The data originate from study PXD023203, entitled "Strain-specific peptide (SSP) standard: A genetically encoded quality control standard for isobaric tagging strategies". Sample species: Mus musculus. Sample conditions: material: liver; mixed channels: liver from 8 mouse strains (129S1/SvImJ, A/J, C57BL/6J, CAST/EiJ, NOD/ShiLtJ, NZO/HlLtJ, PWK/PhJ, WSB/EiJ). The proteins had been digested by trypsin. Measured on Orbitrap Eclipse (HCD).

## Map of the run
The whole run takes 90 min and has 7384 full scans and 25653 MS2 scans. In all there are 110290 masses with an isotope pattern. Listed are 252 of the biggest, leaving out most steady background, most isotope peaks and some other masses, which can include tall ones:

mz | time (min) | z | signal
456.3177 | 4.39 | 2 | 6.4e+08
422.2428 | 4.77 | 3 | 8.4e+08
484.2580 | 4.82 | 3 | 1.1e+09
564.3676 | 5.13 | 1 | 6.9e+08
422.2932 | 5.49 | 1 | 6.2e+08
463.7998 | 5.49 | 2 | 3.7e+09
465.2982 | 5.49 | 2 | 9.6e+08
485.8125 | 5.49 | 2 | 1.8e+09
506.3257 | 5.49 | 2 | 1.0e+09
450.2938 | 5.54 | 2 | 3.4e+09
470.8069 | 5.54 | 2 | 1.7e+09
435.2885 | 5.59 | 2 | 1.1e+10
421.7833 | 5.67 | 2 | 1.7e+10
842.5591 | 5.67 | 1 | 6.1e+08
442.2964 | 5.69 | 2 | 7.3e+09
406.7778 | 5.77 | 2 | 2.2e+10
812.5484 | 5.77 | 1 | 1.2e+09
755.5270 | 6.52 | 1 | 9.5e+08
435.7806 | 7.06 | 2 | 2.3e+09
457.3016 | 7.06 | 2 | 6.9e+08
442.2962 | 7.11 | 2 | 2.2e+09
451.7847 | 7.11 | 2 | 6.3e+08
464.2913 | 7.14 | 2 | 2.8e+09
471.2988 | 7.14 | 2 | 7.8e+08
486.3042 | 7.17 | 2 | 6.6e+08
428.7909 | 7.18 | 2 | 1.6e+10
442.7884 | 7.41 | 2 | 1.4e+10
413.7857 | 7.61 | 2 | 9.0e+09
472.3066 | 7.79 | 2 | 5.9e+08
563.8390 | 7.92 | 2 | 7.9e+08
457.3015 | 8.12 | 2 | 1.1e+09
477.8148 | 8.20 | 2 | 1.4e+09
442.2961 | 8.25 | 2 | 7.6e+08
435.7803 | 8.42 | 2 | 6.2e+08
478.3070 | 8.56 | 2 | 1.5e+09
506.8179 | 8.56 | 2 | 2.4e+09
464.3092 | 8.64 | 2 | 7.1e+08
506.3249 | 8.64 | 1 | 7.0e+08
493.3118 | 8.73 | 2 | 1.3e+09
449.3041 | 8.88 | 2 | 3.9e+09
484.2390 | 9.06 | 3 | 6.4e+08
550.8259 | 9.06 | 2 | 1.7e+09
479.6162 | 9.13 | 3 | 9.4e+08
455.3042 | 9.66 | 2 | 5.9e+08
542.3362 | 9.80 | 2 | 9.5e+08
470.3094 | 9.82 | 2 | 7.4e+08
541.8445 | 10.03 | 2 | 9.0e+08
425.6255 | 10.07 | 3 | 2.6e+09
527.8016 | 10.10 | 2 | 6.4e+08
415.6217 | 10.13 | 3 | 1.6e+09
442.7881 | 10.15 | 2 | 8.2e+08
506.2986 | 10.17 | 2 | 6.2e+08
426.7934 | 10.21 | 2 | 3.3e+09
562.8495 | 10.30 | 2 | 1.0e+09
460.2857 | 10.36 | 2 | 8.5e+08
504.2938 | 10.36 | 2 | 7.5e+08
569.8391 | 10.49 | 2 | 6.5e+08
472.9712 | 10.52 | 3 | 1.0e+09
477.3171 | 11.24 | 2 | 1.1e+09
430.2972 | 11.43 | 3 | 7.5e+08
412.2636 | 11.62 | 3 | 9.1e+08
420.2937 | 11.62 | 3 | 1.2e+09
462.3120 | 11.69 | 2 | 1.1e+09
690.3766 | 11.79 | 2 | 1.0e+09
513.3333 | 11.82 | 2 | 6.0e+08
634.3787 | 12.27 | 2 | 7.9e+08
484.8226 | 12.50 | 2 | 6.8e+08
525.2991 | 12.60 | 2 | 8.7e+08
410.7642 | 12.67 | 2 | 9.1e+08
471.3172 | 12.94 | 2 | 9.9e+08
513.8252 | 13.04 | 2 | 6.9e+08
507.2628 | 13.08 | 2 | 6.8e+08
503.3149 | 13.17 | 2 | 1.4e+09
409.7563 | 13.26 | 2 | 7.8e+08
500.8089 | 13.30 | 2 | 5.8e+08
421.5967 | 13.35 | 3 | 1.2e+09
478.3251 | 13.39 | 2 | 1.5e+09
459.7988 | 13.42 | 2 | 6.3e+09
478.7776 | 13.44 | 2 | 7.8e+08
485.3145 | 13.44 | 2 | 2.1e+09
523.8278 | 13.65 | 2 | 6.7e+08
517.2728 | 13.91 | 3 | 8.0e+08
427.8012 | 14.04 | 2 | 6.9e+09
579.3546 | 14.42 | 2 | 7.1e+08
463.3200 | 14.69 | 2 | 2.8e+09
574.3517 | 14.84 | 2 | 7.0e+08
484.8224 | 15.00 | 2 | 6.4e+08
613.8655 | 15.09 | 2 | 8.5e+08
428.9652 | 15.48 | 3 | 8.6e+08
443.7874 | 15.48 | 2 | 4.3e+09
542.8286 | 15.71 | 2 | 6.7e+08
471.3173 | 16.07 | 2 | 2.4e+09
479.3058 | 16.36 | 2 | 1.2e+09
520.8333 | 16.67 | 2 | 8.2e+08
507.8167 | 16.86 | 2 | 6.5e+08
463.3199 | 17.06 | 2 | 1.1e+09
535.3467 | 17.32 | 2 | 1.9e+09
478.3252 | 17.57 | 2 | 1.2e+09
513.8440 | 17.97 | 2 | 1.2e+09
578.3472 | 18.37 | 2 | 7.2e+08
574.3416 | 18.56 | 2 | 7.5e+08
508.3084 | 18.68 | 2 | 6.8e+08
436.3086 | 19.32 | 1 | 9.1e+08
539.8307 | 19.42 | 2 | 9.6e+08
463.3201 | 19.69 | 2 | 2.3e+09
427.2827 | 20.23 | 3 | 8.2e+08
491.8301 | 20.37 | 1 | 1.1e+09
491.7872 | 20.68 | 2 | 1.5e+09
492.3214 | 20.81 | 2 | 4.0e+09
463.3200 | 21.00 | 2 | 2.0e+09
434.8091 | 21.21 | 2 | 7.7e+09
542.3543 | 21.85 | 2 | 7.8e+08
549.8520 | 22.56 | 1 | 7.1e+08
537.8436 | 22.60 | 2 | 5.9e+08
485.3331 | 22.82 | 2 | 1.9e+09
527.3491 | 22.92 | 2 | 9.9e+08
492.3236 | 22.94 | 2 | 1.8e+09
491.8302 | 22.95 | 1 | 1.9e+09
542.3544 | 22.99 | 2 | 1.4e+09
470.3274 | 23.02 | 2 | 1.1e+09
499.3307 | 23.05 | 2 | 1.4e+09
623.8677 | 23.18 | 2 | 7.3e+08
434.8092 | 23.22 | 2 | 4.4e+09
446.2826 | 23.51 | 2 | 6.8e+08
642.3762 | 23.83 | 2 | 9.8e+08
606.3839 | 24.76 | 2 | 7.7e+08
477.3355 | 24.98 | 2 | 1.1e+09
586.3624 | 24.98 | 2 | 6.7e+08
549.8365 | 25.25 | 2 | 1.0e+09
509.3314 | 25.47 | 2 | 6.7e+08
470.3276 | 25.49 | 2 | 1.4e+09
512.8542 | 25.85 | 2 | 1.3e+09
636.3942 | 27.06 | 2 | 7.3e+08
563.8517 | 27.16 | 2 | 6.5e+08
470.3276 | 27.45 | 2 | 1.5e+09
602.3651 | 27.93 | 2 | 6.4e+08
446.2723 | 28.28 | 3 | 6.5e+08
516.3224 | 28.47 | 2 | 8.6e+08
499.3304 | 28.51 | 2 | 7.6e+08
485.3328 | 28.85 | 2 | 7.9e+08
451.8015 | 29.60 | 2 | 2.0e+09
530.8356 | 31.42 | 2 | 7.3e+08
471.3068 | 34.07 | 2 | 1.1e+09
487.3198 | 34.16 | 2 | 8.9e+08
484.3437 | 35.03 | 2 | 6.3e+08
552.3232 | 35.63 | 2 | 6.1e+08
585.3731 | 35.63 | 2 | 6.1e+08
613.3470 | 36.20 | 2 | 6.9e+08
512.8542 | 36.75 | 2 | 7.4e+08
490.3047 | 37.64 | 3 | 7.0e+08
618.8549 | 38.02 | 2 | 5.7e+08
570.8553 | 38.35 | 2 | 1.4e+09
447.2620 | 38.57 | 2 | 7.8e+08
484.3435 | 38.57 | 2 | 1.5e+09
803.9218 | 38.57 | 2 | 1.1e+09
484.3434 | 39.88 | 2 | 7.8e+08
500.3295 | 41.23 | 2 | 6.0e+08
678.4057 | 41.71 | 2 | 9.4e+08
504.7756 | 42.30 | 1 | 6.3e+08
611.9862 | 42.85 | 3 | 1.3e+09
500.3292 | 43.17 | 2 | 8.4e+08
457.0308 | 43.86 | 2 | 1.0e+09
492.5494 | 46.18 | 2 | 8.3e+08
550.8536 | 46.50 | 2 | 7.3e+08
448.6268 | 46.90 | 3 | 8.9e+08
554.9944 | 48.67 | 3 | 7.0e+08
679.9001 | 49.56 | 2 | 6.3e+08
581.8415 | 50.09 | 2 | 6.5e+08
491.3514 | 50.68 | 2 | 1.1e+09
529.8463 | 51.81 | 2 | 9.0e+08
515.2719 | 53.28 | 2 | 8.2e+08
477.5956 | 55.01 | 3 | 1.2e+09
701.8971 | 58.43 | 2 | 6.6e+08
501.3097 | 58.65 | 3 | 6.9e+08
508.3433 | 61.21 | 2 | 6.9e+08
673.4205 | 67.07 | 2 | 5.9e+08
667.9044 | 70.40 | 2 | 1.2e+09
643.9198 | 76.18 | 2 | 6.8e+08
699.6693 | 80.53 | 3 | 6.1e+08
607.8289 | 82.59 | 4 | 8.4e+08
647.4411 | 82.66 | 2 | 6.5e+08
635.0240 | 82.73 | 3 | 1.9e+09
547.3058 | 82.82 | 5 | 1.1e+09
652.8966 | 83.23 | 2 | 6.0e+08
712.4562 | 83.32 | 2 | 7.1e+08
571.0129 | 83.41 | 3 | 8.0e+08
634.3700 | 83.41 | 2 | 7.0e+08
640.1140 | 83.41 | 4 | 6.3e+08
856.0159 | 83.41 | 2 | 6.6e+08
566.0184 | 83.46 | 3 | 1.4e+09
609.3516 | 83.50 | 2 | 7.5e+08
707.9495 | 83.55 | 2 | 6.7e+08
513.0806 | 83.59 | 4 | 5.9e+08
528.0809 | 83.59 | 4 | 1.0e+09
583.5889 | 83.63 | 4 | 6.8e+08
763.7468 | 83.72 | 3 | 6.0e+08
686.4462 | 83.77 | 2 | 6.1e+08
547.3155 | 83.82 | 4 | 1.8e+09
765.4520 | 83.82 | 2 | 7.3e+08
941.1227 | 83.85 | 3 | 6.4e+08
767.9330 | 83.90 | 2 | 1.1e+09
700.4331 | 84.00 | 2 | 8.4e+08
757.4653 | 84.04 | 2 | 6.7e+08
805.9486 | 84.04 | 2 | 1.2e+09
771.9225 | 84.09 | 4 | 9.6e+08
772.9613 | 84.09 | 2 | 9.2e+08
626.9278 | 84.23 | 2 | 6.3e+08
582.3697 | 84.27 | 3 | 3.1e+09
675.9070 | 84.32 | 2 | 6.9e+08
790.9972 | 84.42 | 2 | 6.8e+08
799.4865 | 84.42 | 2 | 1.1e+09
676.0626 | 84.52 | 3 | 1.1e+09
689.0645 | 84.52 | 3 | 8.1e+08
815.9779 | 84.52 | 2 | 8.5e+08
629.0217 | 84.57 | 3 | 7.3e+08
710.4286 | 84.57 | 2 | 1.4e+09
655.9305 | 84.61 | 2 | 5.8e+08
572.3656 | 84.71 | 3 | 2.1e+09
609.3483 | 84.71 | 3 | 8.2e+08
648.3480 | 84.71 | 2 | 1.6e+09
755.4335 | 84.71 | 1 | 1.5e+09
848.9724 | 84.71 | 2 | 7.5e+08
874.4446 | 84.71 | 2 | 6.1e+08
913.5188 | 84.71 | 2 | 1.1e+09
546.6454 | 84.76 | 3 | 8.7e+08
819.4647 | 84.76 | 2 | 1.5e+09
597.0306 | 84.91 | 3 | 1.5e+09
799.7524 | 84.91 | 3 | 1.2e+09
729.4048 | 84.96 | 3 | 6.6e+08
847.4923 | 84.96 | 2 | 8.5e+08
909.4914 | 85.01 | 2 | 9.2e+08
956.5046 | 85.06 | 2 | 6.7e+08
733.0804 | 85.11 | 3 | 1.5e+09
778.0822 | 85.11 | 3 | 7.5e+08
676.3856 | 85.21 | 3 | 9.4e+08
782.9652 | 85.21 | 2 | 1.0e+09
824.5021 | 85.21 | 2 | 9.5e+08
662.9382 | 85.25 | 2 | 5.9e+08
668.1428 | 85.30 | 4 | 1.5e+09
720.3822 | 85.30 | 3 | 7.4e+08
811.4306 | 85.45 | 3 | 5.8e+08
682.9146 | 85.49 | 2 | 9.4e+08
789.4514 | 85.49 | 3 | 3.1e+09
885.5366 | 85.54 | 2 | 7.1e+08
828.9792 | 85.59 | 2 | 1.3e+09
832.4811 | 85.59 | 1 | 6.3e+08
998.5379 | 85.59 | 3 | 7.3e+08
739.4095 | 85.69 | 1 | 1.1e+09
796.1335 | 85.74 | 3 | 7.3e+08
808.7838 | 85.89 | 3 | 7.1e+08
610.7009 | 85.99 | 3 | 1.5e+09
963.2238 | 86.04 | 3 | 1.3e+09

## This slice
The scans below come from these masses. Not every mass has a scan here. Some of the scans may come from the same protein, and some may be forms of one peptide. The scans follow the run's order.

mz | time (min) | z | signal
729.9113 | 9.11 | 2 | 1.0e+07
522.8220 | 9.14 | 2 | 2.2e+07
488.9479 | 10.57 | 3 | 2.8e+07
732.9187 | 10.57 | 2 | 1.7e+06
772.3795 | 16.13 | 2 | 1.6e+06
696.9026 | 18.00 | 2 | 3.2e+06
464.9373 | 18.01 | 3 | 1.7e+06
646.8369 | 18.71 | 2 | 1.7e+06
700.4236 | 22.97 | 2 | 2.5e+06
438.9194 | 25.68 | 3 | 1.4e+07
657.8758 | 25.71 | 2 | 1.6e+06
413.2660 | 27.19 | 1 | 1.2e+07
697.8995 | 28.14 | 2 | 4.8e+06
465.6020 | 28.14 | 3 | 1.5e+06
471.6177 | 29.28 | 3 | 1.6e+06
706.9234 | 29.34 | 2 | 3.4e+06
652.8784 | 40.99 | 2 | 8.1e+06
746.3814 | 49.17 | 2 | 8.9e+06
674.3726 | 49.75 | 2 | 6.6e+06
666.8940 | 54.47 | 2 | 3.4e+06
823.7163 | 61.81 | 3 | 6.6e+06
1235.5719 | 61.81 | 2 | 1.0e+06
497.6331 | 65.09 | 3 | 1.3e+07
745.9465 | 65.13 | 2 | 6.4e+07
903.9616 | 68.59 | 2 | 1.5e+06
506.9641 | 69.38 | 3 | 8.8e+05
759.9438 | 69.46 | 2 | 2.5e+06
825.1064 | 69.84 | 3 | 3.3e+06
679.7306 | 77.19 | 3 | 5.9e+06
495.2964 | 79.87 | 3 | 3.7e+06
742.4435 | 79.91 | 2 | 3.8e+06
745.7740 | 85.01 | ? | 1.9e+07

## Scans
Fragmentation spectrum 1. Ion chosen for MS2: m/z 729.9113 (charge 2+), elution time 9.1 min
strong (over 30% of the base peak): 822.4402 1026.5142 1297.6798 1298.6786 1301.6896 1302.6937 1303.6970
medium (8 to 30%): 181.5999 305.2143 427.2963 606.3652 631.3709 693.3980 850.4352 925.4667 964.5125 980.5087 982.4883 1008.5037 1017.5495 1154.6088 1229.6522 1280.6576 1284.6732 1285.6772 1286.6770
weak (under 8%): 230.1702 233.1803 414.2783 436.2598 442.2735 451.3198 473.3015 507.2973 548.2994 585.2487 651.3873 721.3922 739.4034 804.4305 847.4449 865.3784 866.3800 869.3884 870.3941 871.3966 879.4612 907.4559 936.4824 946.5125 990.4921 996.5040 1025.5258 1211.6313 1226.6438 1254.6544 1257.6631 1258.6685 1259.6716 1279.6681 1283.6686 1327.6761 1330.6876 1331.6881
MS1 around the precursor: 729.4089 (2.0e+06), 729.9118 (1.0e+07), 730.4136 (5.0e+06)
Annotation: 305.2143 (whole tag); 414.2783 (a1); 442.2735 (b1); 451.3198 (y1); 721.3922 (precursor-NH3^2+); 822.4402 (a5); 847.4449 (y5); 850.4352 (b5); 879.4612 (a6); 907.4559 (b6); 946.5125 (y6); 980.5087 (a7); 990.4921 (b7-H2O); 1008.5037 (b7); 1017.5495 (y7)
Sequence: [TMTpro]-HAVSEGTK[TMTpro] + a sodium ion in place of a proton (+21.982 Da) (site open) (0.40); something unlisted (0.60)

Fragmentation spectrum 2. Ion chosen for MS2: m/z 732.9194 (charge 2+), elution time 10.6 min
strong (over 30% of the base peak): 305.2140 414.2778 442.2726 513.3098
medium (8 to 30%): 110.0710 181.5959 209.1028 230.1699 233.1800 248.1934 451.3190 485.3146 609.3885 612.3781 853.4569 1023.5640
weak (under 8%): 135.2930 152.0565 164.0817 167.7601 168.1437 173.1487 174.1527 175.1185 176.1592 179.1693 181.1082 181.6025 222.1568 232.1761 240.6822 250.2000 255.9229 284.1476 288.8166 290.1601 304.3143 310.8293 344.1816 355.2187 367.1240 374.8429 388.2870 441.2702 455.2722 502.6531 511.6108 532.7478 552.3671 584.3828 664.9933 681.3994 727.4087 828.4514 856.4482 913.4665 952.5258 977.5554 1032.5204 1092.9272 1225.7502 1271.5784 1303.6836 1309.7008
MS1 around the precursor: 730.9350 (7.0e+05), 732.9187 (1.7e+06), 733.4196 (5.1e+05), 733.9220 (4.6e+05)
Annotation: 110.0710 (H immonium); 305.2140 (whole tag); 414.2778 (a1); 442.2726 (b1); 451.3190 (y1); 485.3146 (a2); 513.3098 (b2); 552.3671 (y2); 584.3828 (a3); 609.3885 (y3); 612.3781 (b3); 727.4087 (b4); 828.4514 (a5); 853.4569 (y5); 856.4482 (b5); 913.4665 (b6); 952.5258 (y6); 1023.5640 (y7)
Sequence: [TMTpro]-HAVS[Formyl]EGTK[TMTpro] (0.85); something unlisted (0.15)

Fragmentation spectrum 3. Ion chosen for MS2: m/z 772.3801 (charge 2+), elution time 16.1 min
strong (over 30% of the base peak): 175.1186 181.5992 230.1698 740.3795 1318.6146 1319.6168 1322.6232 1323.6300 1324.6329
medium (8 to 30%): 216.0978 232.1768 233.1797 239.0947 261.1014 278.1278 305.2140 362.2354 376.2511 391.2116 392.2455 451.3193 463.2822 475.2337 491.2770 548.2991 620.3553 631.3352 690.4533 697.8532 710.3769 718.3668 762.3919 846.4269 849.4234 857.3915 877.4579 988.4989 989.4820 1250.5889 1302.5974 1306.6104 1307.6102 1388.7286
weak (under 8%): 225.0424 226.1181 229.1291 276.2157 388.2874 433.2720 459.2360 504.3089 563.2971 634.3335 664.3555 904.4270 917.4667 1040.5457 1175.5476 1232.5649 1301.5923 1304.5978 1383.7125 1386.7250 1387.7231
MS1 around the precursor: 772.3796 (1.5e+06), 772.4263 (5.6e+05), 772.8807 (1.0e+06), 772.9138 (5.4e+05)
Annotation: 175.1186 (y1); 261.1014 (y2-NH3); 278.1278 (y2); 305.2140 (whole tag); 362.2354 (b1); 391.2116 (y3); 463.2822 (a2); 475.2337 (y4-NH3); 491.2770 (b2); 548.2991 (b3); 563.2971 (y5); 631.3352 (b4-CH4SO); 634.3335 (y6); 718.3668 (b5-CH4SO); 740.3795 (precursor-CH4SO^2+); 762.3919 (y7); 846.4269 (b6-CH4SO); 849.4234 (y8); 917.4667 (b7-CH4SO); 988.4989 (b8-CH4SO); 989.4820 (y10-CH4SO)
Sequence: [TMTpro]-GEGM[Oxidation]SQAATICR (0.99)

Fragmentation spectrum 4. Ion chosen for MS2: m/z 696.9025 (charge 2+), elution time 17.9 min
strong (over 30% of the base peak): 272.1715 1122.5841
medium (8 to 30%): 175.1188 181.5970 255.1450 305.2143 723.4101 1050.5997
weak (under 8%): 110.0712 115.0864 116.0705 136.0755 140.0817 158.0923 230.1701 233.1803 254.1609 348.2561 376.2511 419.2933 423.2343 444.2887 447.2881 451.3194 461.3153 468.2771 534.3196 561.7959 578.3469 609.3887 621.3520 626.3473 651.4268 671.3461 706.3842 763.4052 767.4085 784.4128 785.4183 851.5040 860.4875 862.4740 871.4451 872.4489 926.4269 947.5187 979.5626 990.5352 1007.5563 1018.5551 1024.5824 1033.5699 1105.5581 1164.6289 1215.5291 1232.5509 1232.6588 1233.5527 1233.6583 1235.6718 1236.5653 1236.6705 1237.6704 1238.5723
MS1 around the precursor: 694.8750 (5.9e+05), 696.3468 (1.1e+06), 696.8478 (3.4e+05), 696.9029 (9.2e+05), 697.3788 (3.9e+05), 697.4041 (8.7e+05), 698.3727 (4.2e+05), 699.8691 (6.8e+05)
Annotation: 136.0755 (Y immonium); 305.2143 (whole tag); 348.2561 (a1); 376.2511 (b1); 419.2933 (a2); 447.2881 (b2); 451.3194 (y1); 534.3196 (b3); 609.3887 (y3); 621.3520 (b4); 784.4128 (b5); 871.4451 (b6); 872.4489 (b6 isotope)
Sequence: [TMTpro]-AASSYSAK[TMTpro] (0.90)

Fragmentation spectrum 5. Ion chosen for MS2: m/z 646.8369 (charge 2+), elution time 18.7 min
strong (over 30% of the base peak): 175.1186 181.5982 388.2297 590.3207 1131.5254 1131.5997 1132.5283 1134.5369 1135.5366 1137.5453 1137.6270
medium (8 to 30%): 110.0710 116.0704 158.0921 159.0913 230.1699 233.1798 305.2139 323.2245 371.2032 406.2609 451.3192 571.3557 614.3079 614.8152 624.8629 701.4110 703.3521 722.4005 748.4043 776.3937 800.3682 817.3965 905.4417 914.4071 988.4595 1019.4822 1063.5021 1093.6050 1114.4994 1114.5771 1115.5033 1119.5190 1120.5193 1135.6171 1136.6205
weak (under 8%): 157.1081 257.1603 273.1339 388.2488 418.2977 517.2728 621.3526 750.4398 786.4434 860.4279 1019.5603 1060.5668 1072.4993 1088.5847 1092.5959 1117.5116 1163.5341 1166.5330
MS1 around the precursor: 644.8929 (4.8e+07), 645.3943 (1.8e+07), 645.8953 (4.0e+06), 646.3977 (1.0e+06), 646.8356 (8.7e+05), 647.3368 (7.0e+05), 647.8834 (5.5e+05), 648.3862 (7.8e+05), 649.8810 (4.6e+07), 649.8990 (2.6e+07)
Annotation: 157.1081 (y1-H2O); 158.0921 (y1-NH3); 159.0913 (W immonium); 175.1186 (y1); 257.1603 (y2-NH3); 305.2139 (whole tag); 371.2032 (y4-NH3); 388.2297 (y4); 517.2728 (y5); 590.3207 (b3); 703.3521 (y6); 748.4043 (a4); 776.3937 (b4); 800.3682 (y7-NH3); 817.3965 (y7); 905.4417 (b5); 914.4071 (y8-NH3); 1019.4822 (b7)
Sequence: [TMTpro]-GNNWEGGVR (0.99)

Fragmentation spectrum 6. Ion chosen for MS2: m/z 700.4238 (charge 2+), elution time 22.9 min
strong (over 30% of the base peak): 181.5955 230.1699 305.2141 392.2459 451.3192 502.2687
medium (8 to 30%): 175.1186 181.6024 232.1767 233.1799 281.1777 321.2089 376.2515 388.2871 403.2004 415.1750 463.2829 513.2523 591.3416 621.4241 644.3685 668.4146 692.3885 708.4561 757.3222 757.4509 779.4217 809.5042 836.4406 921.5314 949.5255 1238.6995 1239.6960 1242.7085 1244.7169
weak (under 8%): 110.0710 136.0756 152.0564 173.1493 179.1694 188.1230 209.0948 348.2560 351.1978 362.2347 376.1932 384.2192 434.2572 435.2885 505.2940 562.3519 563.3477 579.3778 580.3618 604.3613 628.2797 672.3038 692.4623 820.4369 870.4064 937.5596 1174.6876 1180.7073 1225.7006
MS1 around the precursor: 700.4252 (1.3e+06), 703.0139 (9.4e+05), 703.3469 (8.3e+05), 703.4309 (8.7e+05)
Annotation: 305.2141 (whole tag); 392.2459 (b1); 435.2885 (a2); 451.3192 (y1); 463.2829 (b2); 563.3477 (a3); 591.3416 (b3); 621.4241 (y3); 692.3885 (b4); 708.4561 (y4); 779.4217 (b5); 809.5042 (y5); 836.4406 (b6); 921.5314 (a7); 937.5596 (y6); 949.5255 (b7)
Sequence: [TMTpro]-SAQTSGLK[TMTpro] (0.99)

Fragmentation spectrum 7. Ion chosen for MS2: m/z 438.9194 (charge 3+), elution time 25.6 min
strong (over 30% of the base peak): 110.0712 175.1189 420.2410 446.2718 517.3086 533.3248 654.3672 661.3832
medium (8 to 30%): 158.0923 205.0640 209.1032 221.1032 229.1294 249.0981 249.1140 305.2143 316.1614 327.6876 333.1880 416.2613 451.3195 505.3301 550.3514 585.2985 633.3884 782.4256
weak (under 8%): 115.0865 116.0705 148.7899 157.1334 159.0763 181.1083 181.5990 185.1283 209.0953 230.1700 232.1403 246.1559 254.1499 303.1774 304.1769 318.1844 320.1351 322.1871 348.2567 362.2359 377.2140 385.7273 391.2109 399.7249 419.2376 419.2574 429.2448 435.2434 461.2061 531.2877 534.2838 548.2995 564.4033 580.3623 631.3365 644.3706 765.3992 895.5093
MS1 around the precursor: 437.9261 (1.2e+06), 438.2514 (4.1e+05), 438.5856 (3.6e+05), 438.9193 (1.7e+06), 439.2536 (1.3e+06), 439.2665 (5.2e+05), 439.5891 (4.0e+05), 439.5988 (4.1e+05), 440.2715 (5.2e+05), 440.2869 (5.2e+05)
Annotation: 110.0712 (H immonium); 157.1334 (int AI-CO); 158.0923 (y1-NH3); 159.0763 (int SA); 175.1189 (y1); 181.1083 (int HA-CO); 185.1283 (int AI); 209.1032 (int HA); 229.1294 (y2-NH3); 246.1559 (y2); 305.2143 (whole tag); 316.1614 (y3-NH3); 322.1871 (int HAI); 327.6876 (y6^2+); 333.1880 (y3); 391.2109 (b4-NH3^2+); 399.7249 (b4^2+); 420.2410 (b1); 429.2448 (y4-NH3); 435.2434 (b5^2+); 446.2718 (y4); 505.3301 (a2); 517.3086 (y5); 533.3248 (b2); 633.3884 (a3); 654.3672 (y6); 661.3832 (b3); 765.3992 (y7-NH3); 782.4256 (y7); 895.5093 (y8)
Sequence: [TMTpro]-DIQHAISAR (0.99)

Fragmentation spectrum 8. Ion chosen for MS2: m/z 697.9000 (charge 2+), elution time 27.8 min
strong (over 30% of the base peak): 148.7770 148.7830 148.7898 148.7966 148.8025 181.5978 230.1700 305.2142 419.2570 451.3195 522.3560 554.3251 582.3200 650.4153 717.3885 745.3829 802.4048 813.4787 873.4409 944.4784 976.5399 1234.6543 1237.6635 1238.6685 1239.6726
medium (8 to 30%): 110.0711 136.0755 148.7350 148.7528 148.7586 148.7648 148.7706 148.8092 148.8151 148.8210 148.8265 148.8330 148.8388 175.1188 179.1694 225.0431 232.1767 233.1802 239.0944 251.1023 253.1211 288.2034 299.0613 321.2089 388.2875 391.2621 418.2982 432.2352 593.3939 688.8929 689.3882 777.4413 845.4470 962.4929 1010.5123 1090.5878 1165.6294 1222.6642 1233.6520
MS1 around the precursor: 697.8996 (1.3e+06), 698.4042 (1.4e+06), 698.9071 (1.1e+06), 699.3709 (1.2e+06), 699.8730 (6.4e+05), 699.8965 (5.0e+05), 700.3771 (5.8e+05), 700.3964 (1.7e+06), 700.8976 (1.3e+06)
Annotation: 136.0755 (Y immonium); 305.2142 (whole tag); 391.2621 (a1); 419.2570 (b1); 451.3195 (y1); 522.3560 (y2); 554.3251 (a2); 582.3200 (b2); 593.3939 (y3); 650.4153 (y4); 688.8929 (precursor-H2O^2+); 689.3882 (precursor-NH3^2+); 717.3885 (a3); 745.3829 (b3); 802.4048 (b4); 813.4787 (y5); 845.4470 (a5); 873.4409 (b5); 944.4784 (b6); 976.5399 (y6)
Sequence: [TMTpro]-NYYGAAK[TMTpro] (0.99)

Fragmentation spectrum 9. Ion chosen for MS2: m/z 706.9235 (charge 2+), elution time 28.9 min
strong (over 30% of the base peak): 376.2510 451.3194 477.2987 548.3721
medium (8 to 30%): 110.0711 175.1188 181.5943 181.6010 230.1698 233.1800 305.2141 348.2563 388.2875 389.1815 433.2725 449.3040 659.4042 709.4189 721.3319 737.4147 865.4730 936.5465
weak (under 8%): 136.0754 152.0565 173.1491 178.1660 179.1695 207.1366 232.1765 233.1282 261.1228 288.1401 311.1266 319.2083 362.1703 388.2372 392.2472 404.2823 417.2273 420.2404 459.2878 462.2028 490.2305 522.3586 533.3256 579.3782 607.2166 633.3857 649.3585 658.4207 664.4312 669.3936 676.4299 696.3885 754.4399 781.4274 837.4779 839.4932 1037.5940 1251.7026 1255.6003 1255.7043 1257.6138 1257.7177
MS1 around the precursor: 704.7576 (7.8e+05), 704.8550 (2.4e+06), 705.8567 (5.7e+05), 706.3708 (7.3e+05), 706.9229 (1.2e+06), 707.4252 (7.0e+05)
Annotation: 136.0754 (Y immonium); 233.1282 (int PY-CO); 261.1228 (int PY); 305.2141 (whole tag); 348.2563 (a1); 362.1703 (int TPY); 376.2510 (b1); 389.1815 (int PYQ); 449.3040 (a2); 451.3194 (y1); 459.2878 (b2-H2O); 477.2987 (b2); 490.2305 (int TPYQ); 548.3721 (y2); 658.4207 (y3-H2O); 659.4042 (y3-NH3); 676.4299 (y3); 709.4189 (a4); 737.4147 (b4); 837.4779 (a5); 839.4932 (y4); 865.4730 (b5); 936.5465 (y5); 1037.5940 (y6)
Sequence: [TMTpro]-ATPYQPK[TMTpro] (0.99)

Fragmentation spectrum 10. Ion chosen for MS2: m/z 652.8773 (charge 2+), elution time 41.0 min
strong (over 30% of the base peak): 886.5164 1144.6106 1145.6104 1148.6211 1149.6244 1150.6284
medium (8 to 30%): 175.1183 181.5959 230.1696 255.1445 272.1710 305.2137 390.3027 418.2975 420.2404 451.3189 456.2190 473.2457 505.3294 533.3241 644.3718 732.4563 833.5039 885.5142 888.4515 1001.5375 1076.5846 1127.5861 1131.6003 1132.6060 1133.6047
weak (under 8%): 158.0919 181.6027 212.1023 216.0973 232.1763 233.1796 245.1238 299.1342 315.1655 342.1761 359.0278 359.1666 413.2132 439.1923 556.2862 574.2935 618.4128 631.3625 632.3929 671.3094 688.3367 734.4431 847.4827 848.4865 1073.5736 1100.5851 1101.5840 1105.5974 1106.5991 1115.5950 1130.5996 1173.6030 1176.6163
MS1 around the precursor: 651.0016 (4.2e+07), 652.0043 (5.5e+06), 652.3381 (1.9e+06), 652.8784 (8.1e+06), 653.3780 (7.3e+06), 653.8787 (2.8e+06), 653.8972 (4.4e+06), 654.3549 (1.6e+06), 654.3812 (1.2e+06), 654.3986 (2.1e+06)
Annotation: 158.0919 (y1-NH3); 175.1183 (y1); 255.1445 (y2-NH3); 272.1710 (y2); 305.2137 (whole tag); 342.1761 (y3-NH3); 420.2404 (b1); 505.3294 (a2); 533.3241 (b2); 632.3929 (b3); 847.4827 (b5); 848.4865 (b5 isotope); 885.5142 (y8)
Sequence: [TMTpro]-DIVTNVSPR (0.90)
Probably co-isolated: [TMTpro]-LSINTPNSR, 2+, precursor 653.38. Ions: 473.2457 (y4); 574.2935 (y5); 618.4128 (b3); 688.3367 (y6); 732.4563 (b4); 833.5039 (b5); 888.4515 (y8)

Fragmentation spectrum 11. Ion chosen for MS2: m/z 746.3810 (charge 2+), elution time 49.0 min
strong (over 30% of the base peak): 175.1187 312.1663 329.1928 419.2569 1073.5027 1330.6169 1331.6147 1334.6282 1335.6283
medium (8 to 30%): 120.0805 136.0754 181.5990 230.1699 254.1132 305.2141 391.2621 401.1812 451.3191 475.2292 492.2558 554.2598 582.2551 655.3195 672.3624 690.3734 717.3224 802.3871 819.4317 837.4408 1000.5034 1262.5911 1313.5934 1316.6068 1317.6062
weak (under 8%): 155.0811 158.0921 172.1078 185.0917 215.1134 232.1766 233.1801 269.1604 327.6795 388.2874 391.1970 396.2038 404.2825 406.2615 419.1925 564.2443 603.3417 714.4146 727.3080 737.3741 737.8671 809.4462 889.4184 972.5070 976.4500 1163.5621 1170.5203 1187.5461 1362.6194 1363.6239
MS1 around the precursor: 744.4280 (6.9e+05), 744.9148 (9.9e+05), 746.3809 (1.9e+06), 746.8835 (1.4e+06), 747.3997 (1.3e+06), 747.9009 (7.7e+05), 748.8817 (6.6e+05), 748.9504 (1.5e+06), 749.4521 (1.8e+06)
Annotation: 120.0805 (F immonium); 136.0754 (Y immonium); 155.0811 (int PG); 158.0921 (y1-NH3); 175.1187 (y1); 185.0917 (int PS); 215.1134 (y2-NH3); 305.2141 (whole tag); 312.1663 (y3-NH3); 329.1928 (y3); 391.2621 (a1); 419.1925 (int PSSF); 419.2569 (b1); 475.2292 (y4-NH3); 492.2558 (y4); 582.2551 (int PSSFY); 603.3417 (b3); 655.3195 (y5); 672.3624 (b4-H2O); 690.3734 (b4); 737.3741 (precursor-H2O^2+); 737.8671 (precursor-NH3^2+); 802.3871 (y6); 809.4462 (a5); 819.4317 (b5-H2O); 837.4408 (b5); 889.4184 (y7); 972.5070 (a6); 976.4500 (y8); 1000.5034 (b6); 1073.5027 (y9); 1163.5621 (b7)
Sequence: [TMTpro]-NPSSFYYPGR (0.99)

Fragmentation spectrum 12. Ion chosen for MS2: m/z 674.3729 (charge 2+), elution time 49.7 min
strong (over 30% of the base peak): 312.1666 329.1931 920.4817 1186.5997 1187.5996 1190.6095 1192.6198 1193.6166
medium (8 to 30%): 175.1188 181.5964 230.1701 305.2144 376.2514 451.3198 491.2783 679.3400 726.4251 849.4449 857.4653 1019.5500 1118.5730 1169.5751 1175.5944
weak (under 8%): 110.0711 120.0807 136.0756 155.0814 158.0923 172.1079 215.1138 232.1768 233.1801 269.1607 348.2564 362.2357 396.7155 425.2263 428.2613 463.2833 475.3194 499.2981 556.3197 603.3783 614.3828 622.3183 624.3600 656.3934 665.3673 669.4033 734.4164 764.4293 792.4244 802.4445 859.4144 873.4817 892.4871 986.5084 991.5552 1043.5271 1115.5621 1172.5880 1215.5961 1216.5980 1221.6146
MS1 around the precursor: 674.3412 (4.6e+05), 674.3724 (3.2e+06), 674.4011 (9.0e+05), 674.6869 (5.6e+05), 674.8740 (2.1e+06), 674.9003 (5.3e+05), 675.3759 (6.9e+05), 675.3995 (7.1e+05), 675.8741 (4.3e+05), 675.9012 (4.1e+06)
Annotation: 158.0923 (y1-NH3); 175.1188 (y1); 215.1138 (y2-NH3); 305.2144 (whole tag); 312.1666 (y3-NH3); 329.1931 (y3); 362.2357 (b1); 428.2613 (y4); 463.2833 (a2); 491.2783 (b2); 499.2981 (y5); 556.3197 (y6); 622.3183 (b3); 665.3673 (precursor-H2O^2+); 669.4033 (y7); 679.3400 (b4); 726.4251 (y8); 764.4293 (a5); 792.4244 (b5); 849.4449 (b6); 857.4653 (y9); 892.4871 (a7); 920.4817 (b7); 986.5084 (y10); 991.5552 (a8); 1019.5500 (b8)
Sequence: [TMTpro]-GEMGLGAVPGR (0.99)

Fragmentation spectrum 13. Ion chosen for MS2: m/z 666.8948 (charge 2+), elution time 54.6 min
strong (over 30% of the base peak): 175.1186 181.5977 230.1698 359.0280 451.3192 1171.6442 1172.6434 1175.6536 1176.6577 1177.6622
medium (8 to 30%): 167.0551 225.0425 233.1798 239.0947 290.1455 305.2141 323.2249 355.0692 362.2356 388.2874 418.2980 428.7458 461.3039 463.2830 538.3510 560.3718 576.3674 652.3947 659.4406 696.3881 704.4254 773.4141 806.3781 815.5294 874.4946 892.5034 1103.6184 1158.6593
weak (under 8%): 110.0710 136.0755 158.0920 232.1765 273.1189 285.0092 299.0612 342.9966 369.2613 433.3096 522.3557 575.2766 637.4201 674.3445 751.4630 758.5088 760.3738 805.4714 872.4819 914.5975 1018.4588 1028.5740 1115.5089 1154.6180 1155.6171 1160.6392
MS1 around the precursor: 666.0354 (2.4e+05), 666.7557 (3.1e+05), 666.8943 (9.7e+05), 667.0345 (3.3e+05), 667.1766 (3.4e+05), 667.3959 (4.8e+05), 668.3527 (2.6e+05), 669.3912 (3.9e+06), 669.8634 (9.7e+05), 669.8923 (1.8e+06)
Annotation: 158.0920 (y1-NH3); 175.1186 (y1); 273.1189 (y2-NH3); 290.1455 (y2); 305.2141 (whole tag); 362.2356 (b1); 433.3096 (a2); 461.3039 (b2); 560.3718 (b3); 575.2766 (y5); 659.4406 (b4); 674.3445 (y6); 758.5088 (b5); 773.4141 (y7); 815.5294 (b6); 872.4819 (y8); 914.5975 (b7); 1158.6593 (b9)
Sequence: [TMTpro]-GVVVVGVEDR (0.99)

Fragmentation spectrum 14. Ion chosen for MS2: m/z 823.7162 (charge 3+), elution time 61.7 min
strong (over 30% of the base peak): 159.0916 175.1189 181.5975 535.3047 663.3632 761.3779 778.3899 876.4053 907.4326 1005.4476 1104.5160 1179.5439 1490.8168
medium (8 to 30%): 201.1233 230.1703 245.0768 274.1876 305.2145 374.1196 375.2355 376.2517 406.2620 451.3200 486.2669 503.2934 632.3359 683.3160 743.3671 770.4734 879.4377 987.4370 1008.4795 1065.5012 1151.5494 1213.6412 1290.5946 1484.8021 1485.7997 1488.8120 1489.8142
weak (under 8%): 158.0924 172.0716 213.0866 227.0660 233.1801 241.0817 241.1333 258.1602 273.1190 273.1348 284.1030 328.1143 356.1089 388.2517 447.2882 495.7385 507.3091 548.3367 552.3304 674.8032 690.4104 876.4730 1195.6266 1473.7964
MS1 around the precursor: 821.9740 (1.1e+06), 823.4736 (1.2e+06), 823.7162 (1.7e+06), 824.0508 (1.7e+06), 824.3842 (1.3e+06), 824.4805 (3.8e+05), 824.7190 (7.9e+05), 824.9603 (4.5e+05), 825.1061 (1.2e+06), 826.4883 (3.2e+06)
Annotation: 158.0924 (y1-NH3); 159.0916 (W immonium); 172.0716 (int GN); 175.1189 (y1); 201.1233 (int TV); 227.0660 (int DE-H2O); 245.0768 (int DE); 273.1190 (int TGN); 274.1876 (y2); 305.2145 (whole tag); 356.1089 (int EDE-H2O); 374.1196 (int EDE); 375.2355 (y3); 406.2620 (b1); 486.2669 (y4-NH3); 503.2934 (y4); 507.3091 (a2); 535.3047 (b2); 632.3359 (y5); 663.3632 (b3); 743.3671 (y6-H2O); 761.3779 (y6); 778.3899 (b4); 876.4053 (y7); 879.4377 (a5); 907.4326 (b5); 987.4370 (y8-H2O); 1005.4476 (y8); 1008.4795 (b6); 1065.5012 (b7); 1104.5160 (y9); 1151.5494 (a8); 1179.5439 (b8); 1290.5946 (y10)
Sequence: [TMTpro]-TEQDETGNWVEDEEQTVR (0.99)

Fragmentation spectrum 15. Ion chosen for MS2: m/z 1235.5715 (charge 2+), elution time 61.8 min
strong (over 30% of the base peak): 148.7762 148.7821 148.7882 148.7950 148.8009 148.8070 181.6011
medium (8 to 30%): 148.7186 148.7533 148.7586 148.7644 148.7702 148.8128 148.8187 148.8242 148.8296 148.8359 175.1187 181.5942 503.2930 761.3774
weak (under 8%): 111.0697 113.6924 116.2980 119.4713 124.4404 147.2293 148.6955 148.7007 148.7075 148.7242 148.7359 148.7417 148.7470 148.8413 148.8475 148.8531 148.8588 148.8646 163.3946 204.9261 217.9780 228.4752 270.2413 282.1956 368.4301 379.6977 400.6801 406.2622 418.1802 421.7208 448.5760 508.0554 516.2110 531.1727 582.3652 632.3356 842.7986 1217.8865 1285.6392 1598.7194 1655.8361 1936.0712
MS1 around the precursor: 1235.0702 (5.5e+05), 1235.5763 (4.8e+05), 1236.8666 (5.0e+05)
Annotation: 175.1187 (y1); 406.2622 (b1); 503.2930 (y4); 632.3356 (y5); 761.3774 (y6)
Sequence: [TMTpro]-TEQDETGNWVEDEEQTVR with an M+1 precursor (0.85); something unlisted (0.15)

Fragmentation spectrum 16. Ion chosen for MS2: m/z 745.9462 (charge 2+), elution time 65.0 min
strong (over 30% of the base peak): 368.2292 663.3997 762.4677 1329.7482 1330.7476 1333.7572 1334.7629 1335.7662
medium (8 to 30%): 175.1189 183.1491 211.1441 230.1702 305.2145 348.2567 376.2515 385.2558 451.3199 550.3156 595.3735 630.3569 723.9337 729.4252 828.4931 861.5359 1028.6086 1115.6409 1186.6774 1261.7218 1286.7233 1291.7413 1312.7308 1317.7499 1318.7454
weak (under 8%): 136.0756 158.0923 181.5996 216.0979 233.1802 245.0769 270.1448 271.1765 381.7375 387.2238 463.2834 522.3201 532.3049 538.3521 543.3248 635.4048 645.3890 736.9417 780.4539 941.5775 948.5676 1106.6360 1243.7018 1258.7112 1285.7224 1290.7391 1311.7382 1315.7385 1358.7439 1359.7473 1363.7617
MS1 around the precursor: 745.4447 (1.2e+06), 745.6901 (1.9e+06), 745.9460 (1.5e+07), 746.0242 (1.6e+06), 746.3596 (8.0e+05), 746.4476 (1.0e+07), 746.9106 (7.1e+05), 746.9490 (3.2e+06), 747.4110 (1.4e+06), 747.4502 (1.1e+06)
Annotation: 158.0923 (y1-NH3); 175.1189 (y1); 271.1765 (y2-NH3); 305.2145 (whole tag); 348.2567 (a1); 368.2292 (y3-NH3); 376.2515 (b1); 385.2558 (y3); 387.2238 (int SSIV); 463.2834 (b2); 522.3201 (a3); 532.3049 (b3-H2O); 543.3248 (y5); 550.3156 (b3); 630.3569 (y6); 635.4048 (a4); 645.3890 (b4-H2O); 663.3997 (b4); 729.4252 (y7); 736.9417 (precursor-H2O^2+); 762.4677 (b5); 828.4931 (y8); 861.5359 (b6); 941.5775 (y9); 948.5676 (b7); 1028.6086 (y10); 1106.6360 (b9); 1115.6409 (y11)
Sequence: [TMTpro]-ASSIVVSGTPIR (0.99)

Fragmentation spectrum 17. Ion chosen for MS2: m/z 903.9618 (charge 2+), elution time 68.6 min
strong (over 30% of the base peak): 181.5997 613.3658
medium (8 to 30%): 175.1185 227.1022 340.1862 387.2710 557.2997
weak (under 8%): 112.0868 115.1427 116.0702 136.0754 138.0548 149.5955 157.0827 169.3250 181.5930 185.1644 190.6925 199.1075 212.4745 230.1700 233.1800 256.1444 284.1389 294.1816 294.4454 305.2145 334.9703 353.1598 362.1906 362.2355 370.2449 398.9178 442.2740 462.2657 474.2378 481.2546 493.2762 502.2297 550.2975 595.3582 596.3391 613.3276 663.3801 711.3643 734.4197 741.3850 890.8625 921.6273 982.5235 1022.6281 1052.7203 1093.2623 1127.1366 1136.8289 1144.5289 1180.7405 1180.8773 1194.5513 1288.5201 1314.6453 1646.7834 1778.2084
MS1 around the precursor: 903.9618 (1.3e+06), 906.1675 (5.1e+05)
Annotation: 112.0868 (R-NH3 immonium); 175.1185 (y1); 199.1075 (int PE-CO); 227.1022 (int PE); 305.2145 (whole tag); 340.1862 (int PEL); 362.2355 (b1); 370.2449 (y3-NH3); 387.2710 (y3); 493.2762 (b2); 550.2975 (b3); 595.3582 (y5-H2O); 596.3391 (y5-NH3); 613.3658 (y5); 663.3801 (b4); 711.3643 (y6-NH3); 734.4197 (b5); 1194.5513 (b9); 1314.6453 (y12)
Sequence: [TMTpro]-GMGLAC[Carbamidomethyl]GQDPELVR (0.99)

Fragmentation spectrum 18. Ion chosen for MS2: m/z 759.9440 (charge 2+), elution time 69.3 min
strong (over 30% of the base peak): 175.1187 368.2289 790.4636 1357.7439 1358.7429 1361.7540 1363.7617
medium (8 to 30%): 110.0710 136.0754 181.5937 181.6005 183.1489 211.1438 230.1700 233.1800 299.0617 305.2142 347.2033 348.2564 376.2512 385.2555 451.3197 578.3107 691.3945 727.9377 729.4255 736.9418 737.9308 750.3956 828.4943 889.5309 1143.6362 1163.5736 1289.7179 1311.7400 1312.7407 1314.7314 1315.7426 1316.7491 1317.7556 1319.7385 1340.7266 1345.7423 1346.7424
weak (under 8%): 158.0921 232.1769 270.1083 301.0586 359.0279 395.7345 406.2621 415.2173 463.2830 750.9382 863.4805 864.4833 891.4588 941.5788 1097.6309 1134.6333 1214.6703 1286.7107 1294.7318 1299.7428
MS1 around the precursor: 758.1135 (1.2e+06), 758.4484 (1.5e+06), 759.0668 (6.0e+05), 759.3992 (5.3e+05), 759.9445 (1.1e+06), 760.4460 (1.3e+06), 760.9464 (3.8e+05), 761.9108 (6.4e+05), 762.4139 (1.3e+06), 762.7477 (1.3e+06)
Against scan 16, the neutral mass is about 28.00 Da heavier. The peaks in common include scan 16's b1, b2, y1, y3, y7, y8 and y9. Shifted by that mass: that scan's b3 to 578.3107, b4 to 691.3945, b5 to 790.4636, b6 to 889.5309, b9 to 1134.6333.
Annotation: 158.0921 (y1-NH3); 175.1187 (y1); 305.2142 (whole tag); 348.2564 (a1); 368.2289 (y3-NH3); 376.2512 (b1); 385.2555 (y3); 415.2173 (int SS[Formyl]IV); 463.2830 (b2); 578.3107 (b3); 691.3945 (b4); 729.4255 (y7); 750.9382 (precursor-H2O^2+); 790.4636 (b5); 828.4943 (y8); 889.5309 (b6); 941.5788 (y9); 1134.6333 (b9); 1143.6362 (y11)
Sequence: [TMTpro]-ASS[Formyl]IVVSGTPIR (0.85); something unlisted (0.15)

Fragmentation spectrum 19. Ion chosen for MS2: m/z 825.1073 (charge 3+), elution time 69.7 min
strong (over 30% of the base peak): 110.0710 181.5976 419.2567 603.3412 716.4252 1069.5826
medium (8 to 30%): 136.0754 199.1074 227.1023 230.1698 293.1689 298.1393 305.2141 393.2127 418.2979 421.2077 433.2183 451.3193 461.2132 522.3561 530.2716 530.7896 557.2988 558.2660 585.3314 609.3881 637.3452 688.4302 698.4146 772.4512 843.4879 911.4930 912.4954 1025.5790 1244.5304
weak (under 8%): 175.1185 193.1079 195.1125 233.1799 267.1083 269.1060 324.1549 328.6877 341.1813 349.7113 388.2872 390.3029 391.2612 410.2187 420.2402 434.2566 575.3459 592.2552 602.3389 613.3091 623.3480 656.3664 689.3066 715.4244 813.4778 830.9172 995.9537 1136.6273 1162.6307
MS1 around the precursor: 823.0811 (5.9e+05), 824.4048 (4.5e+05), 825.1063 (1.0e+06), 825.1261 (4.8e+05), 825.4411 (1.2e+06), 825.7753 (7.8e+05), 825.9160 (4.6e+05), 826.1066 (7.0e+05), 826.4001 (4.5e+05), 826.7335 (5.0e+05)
Annotation: 110.0710 (H immonium); 136.0754 (Y immonium); 195.1125 (int PP); 199.1074 (int PE-CO); 227.1023 (int PE); 267.1083 (int EH); 269.1060 (int HM); 298.1393 (int PEA); 305.2141 (whole tag); 324.1549 (int PPE); 391.2612 (a1); 419.2567 (b1); 421.2077 (int PPPE); 451.3193 (y1); 461.2132 (int PPEH); 522.3561 (y2); 558.2660 (int PPPEH); 575.3459 (a3); 585.3314 (b3-H2O); 592.2552 (int PPEHM); 603.3412 (b3); 609.3881 (y3); 637.3452 (b9^2+); 688.4302 (a4); 689.3066 (int PPPEHM); 698.4146 (b4-H2O); 716.4252 (b4); 772.4512 (y4); 813.4778 (b5); 830.9172 (y12^2+); 843.4879 (y5); 1069.5826 (y7); 1136.6273 (b8)
Sequence: [TMTpro]-NPSLPPPEHMPEAYSAK[TMTpro] (0.99)

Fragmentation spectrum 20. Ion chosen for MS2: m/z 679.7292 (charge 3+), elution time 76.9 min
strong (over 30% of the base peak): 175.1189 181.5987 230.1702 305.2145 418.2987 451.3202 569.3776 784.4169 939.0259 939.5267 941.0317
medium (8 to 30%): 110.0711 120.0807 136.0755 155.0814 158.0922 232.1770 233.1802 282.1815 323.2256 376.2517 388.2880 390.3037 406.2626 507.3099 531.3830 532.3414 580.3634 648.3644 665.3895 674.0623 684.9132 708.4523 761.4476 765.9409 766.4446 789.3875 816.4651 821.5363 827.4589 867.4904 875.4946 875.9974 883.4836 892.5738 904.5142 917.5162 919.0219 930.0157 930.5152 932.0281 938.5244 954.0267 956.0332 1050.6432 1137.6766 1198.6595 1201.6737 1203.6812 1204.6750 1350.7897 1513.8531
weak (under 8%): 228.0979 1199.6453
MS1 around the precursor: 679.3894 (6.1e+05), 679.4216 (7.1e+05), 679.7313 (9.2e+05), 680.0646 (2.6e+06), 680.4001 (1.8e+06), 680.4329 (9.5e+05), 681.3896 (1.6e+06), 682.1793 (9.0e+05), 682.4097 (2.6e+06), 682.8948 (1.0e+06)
Annotation: 136.0755 (Y immonium); 158.0922 (y1-NH3); 175.1189 (y1); 282.1815 (int PIA); 305.2145 (whole tag); 406.2626 (b1); 507.3099 (b2); 569.3776 (y5); 708.4523 (y6-NH3); 765.9409 (y15^2+); 766.4446 (y15^2+ isotope); 784.4169 (b5); 816.4651 (y16^2+); 821.5363 (y7-NH3); 875.4946 (b15^2+); 875.9974 (b15^2+ isotope); 883.4836 (b6); 892.5738 (y8-NH3); 932.0281 (b16^2+); 1050.6432 (y10-NH3); 1137.6766 (y11-NH3); 1350.7897 (y14-NH3); 1513.8531 (y15-NH3)
Sequence: [TMTpro]-TTYGGVSGTAIRPIALR (0.99)

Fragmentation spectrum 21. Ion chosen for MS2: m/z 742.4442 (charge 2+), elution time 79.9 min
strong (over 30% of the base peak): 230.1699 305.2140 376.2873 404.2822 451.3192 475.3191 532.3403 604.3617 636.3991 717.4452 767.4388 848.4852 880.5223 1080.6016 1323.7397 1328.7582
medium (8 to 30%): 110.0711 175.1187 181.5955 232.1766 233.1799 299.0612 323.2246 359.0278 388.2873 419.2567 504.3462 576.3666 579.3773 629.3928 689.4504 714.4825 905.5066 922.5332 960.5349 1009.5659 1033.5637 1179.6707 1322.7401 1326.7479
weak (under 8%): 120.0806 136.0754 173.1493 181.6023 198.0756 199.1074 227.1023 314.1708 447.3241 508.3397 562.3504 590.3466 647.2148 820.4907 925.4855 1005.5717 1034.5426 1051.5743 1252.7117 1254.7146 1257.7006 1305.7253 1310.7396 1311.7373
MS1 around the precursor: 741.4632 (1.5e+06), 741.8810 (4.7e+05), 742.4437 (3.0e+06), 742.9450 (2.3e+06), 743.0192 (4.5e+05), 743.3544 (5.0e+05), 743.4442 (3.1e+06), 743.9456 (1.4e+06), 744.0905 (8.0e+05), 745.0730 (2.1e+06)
Annotation: 305.2140 (whole tag); 314.1708 (int AEL); 376.2873 (a1); 404.2822 (b1); 447.3241 (a2); 451.3192 (y1); 475.3191 (b2); 562.3504 (y2-NH3); 576.3666 (a3); 579.3773 (y2); 604.3617 (b3); 636.3991 (y3); 689.4504 (a4); 717.4452 (b4); 767.4388 (y4); 820.4907 (a5); 848.4852 (b5); 880.5223 (y5); 905.5066 (b6); 1005.5717 (a7); 1009.5659 (y6); 1033.5637 (b7); 1080.6016 (y7)
Sequence: [TMTpro]-VAELMGQK[TMTpro] (0.99)

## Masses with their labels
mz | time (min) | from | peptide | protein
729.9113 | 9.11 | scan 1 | [TMTpro]-HAVSEGTK[TMTpro] with a sodium ion in place of a proton (+21.982 Da) (unlocalised) (only a guess) | H2bc4 (or a close relative), if the peptide is right
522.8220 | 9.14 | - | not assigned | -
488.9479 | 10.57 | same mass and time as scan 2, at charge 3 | [TMTpro]-HAVS[Formyl]EGTK[TMTpro] | H2bc4 (or a close relative)
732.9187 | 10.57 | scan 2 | [TMTpro]-HAVS[Formyl]EGTK[TMTpro] | H2bc4 (or a close relative)
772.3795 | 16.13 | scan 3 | [TMTpro]-GEGM[Oxidation]SQAATICR | Fah
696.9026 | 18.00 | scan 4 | [TMTpro]-AASSYSAK[TMTpro] | Vars1
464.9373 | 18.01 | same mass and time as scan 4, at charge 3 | [TMTpro]-AASSYSAK[TMTpro] | Vars1
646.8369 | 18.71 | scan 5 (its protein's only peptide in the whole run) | [TMTpro]-GNNWEGGVR | Sts (rests on one peptide)
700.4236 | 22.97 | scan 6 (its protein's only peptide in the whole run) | [TMTpro]-SAQTSGLK[TMTpro] | Ggcx (rests on one peptide)
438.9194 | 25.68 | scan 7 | [TMTpro]-DIQHAISAR | Hsd17b2
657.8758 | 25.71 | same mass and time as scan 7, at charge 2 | [TMTpro]-DIQHAISAR | Hsd17b2
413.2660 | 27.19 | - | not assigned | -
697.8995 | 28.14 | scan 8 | [TMTpro]-NYYGAAK[TMTpro] | Dpyd
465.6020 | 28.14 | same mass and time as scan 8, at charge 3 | [TMTpro]-NYYGAAK[TMTpro] | Dpyd
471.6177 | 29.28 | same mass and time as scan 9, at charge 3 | [TMTpro]-ATPYQPK[TMTpro] | Dpyd
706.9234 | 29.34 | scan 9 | [TMTpro]-ATPYQPK[TMTpro] | Dpyd
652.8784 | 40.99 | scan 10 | [TMTpro]-DIVTNVSPR | Dpyd
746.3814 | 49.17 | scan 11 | [TMTpro]-NPSSFYYPGR | Hsd17b2
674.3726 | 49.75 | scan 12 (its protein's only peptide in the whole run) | [TMTpro]-GEMGLGAVPGR | Hyi (rests on one peptide)
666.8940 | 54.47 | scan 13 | [TMTpro]-GVVVVGVEDR | Taco1
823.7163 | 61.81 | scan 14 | [TMTpro]-TEQDETGNWVEDEEQTVR | Dpyd
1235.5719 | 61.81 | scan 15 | [TMTpro]-TEQDETGNWVEDEEQTVR with an M+1 precursor | Dpyd
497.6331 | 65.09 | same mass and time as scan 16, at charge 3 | [TMTpro]-ASSIVVSGTPIR | Fah
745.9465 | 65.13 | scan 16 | [TMTpro]-ASSIVVSGTPIR | Fah
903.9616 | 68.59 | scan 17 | [TMTpro]-GMGLAC[Carbamidomethyl]GQDPELVR | Dpyd
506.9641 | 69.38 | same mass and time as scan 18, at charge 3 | [TMTpro]-ASS[Formyl]IVVSGTPIR | Fah
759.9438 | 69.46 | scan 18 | [TMTpro]-ASS[Formyl]IVVSGTPIR | Fah
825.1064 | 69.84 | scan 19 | [TMTpro]-NPSLPPPEHMPEAYSAK[TMTpro] | Dpyd
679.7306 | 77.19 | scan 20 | [TMTpro]-TTYGGVSGTAIRPIALR | Dpyd
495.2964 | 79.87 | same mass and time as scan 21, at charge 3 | [TMTpro]-VAELMGQK[TMTpro] | Dpyd
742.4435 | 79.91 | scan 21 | [TMTpro]-VAELMGQK[TMTpro] | Dpyd
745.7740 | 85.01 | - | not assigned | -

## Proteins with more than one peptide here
- Scans 3, 16 and 18: 2 peptides of Fumarylacetoacetase (Fah, P35505). These scans cover residues 163-174 and 305-316 of its 419 residues.
- Scans 7 and 11: 2 peptides of Estradiol 17-beta-dehydrogenase 2 (Hsd17b2, P51658). These scans cover residues 325-343 of its 381 residues.
- Scans 8, 9, 10, 14, 15, 17, 19, 20 and 21: 8 peptides of Dihydropyrimidine dehydrogenase [NADP(+)] (Dpyd, Q8CHR6). These scans cover residues 108-114, 173-189, 411-428, 581-589, 679-692, 760-776, 868-875 and 1008-1014 of its 1025 residues.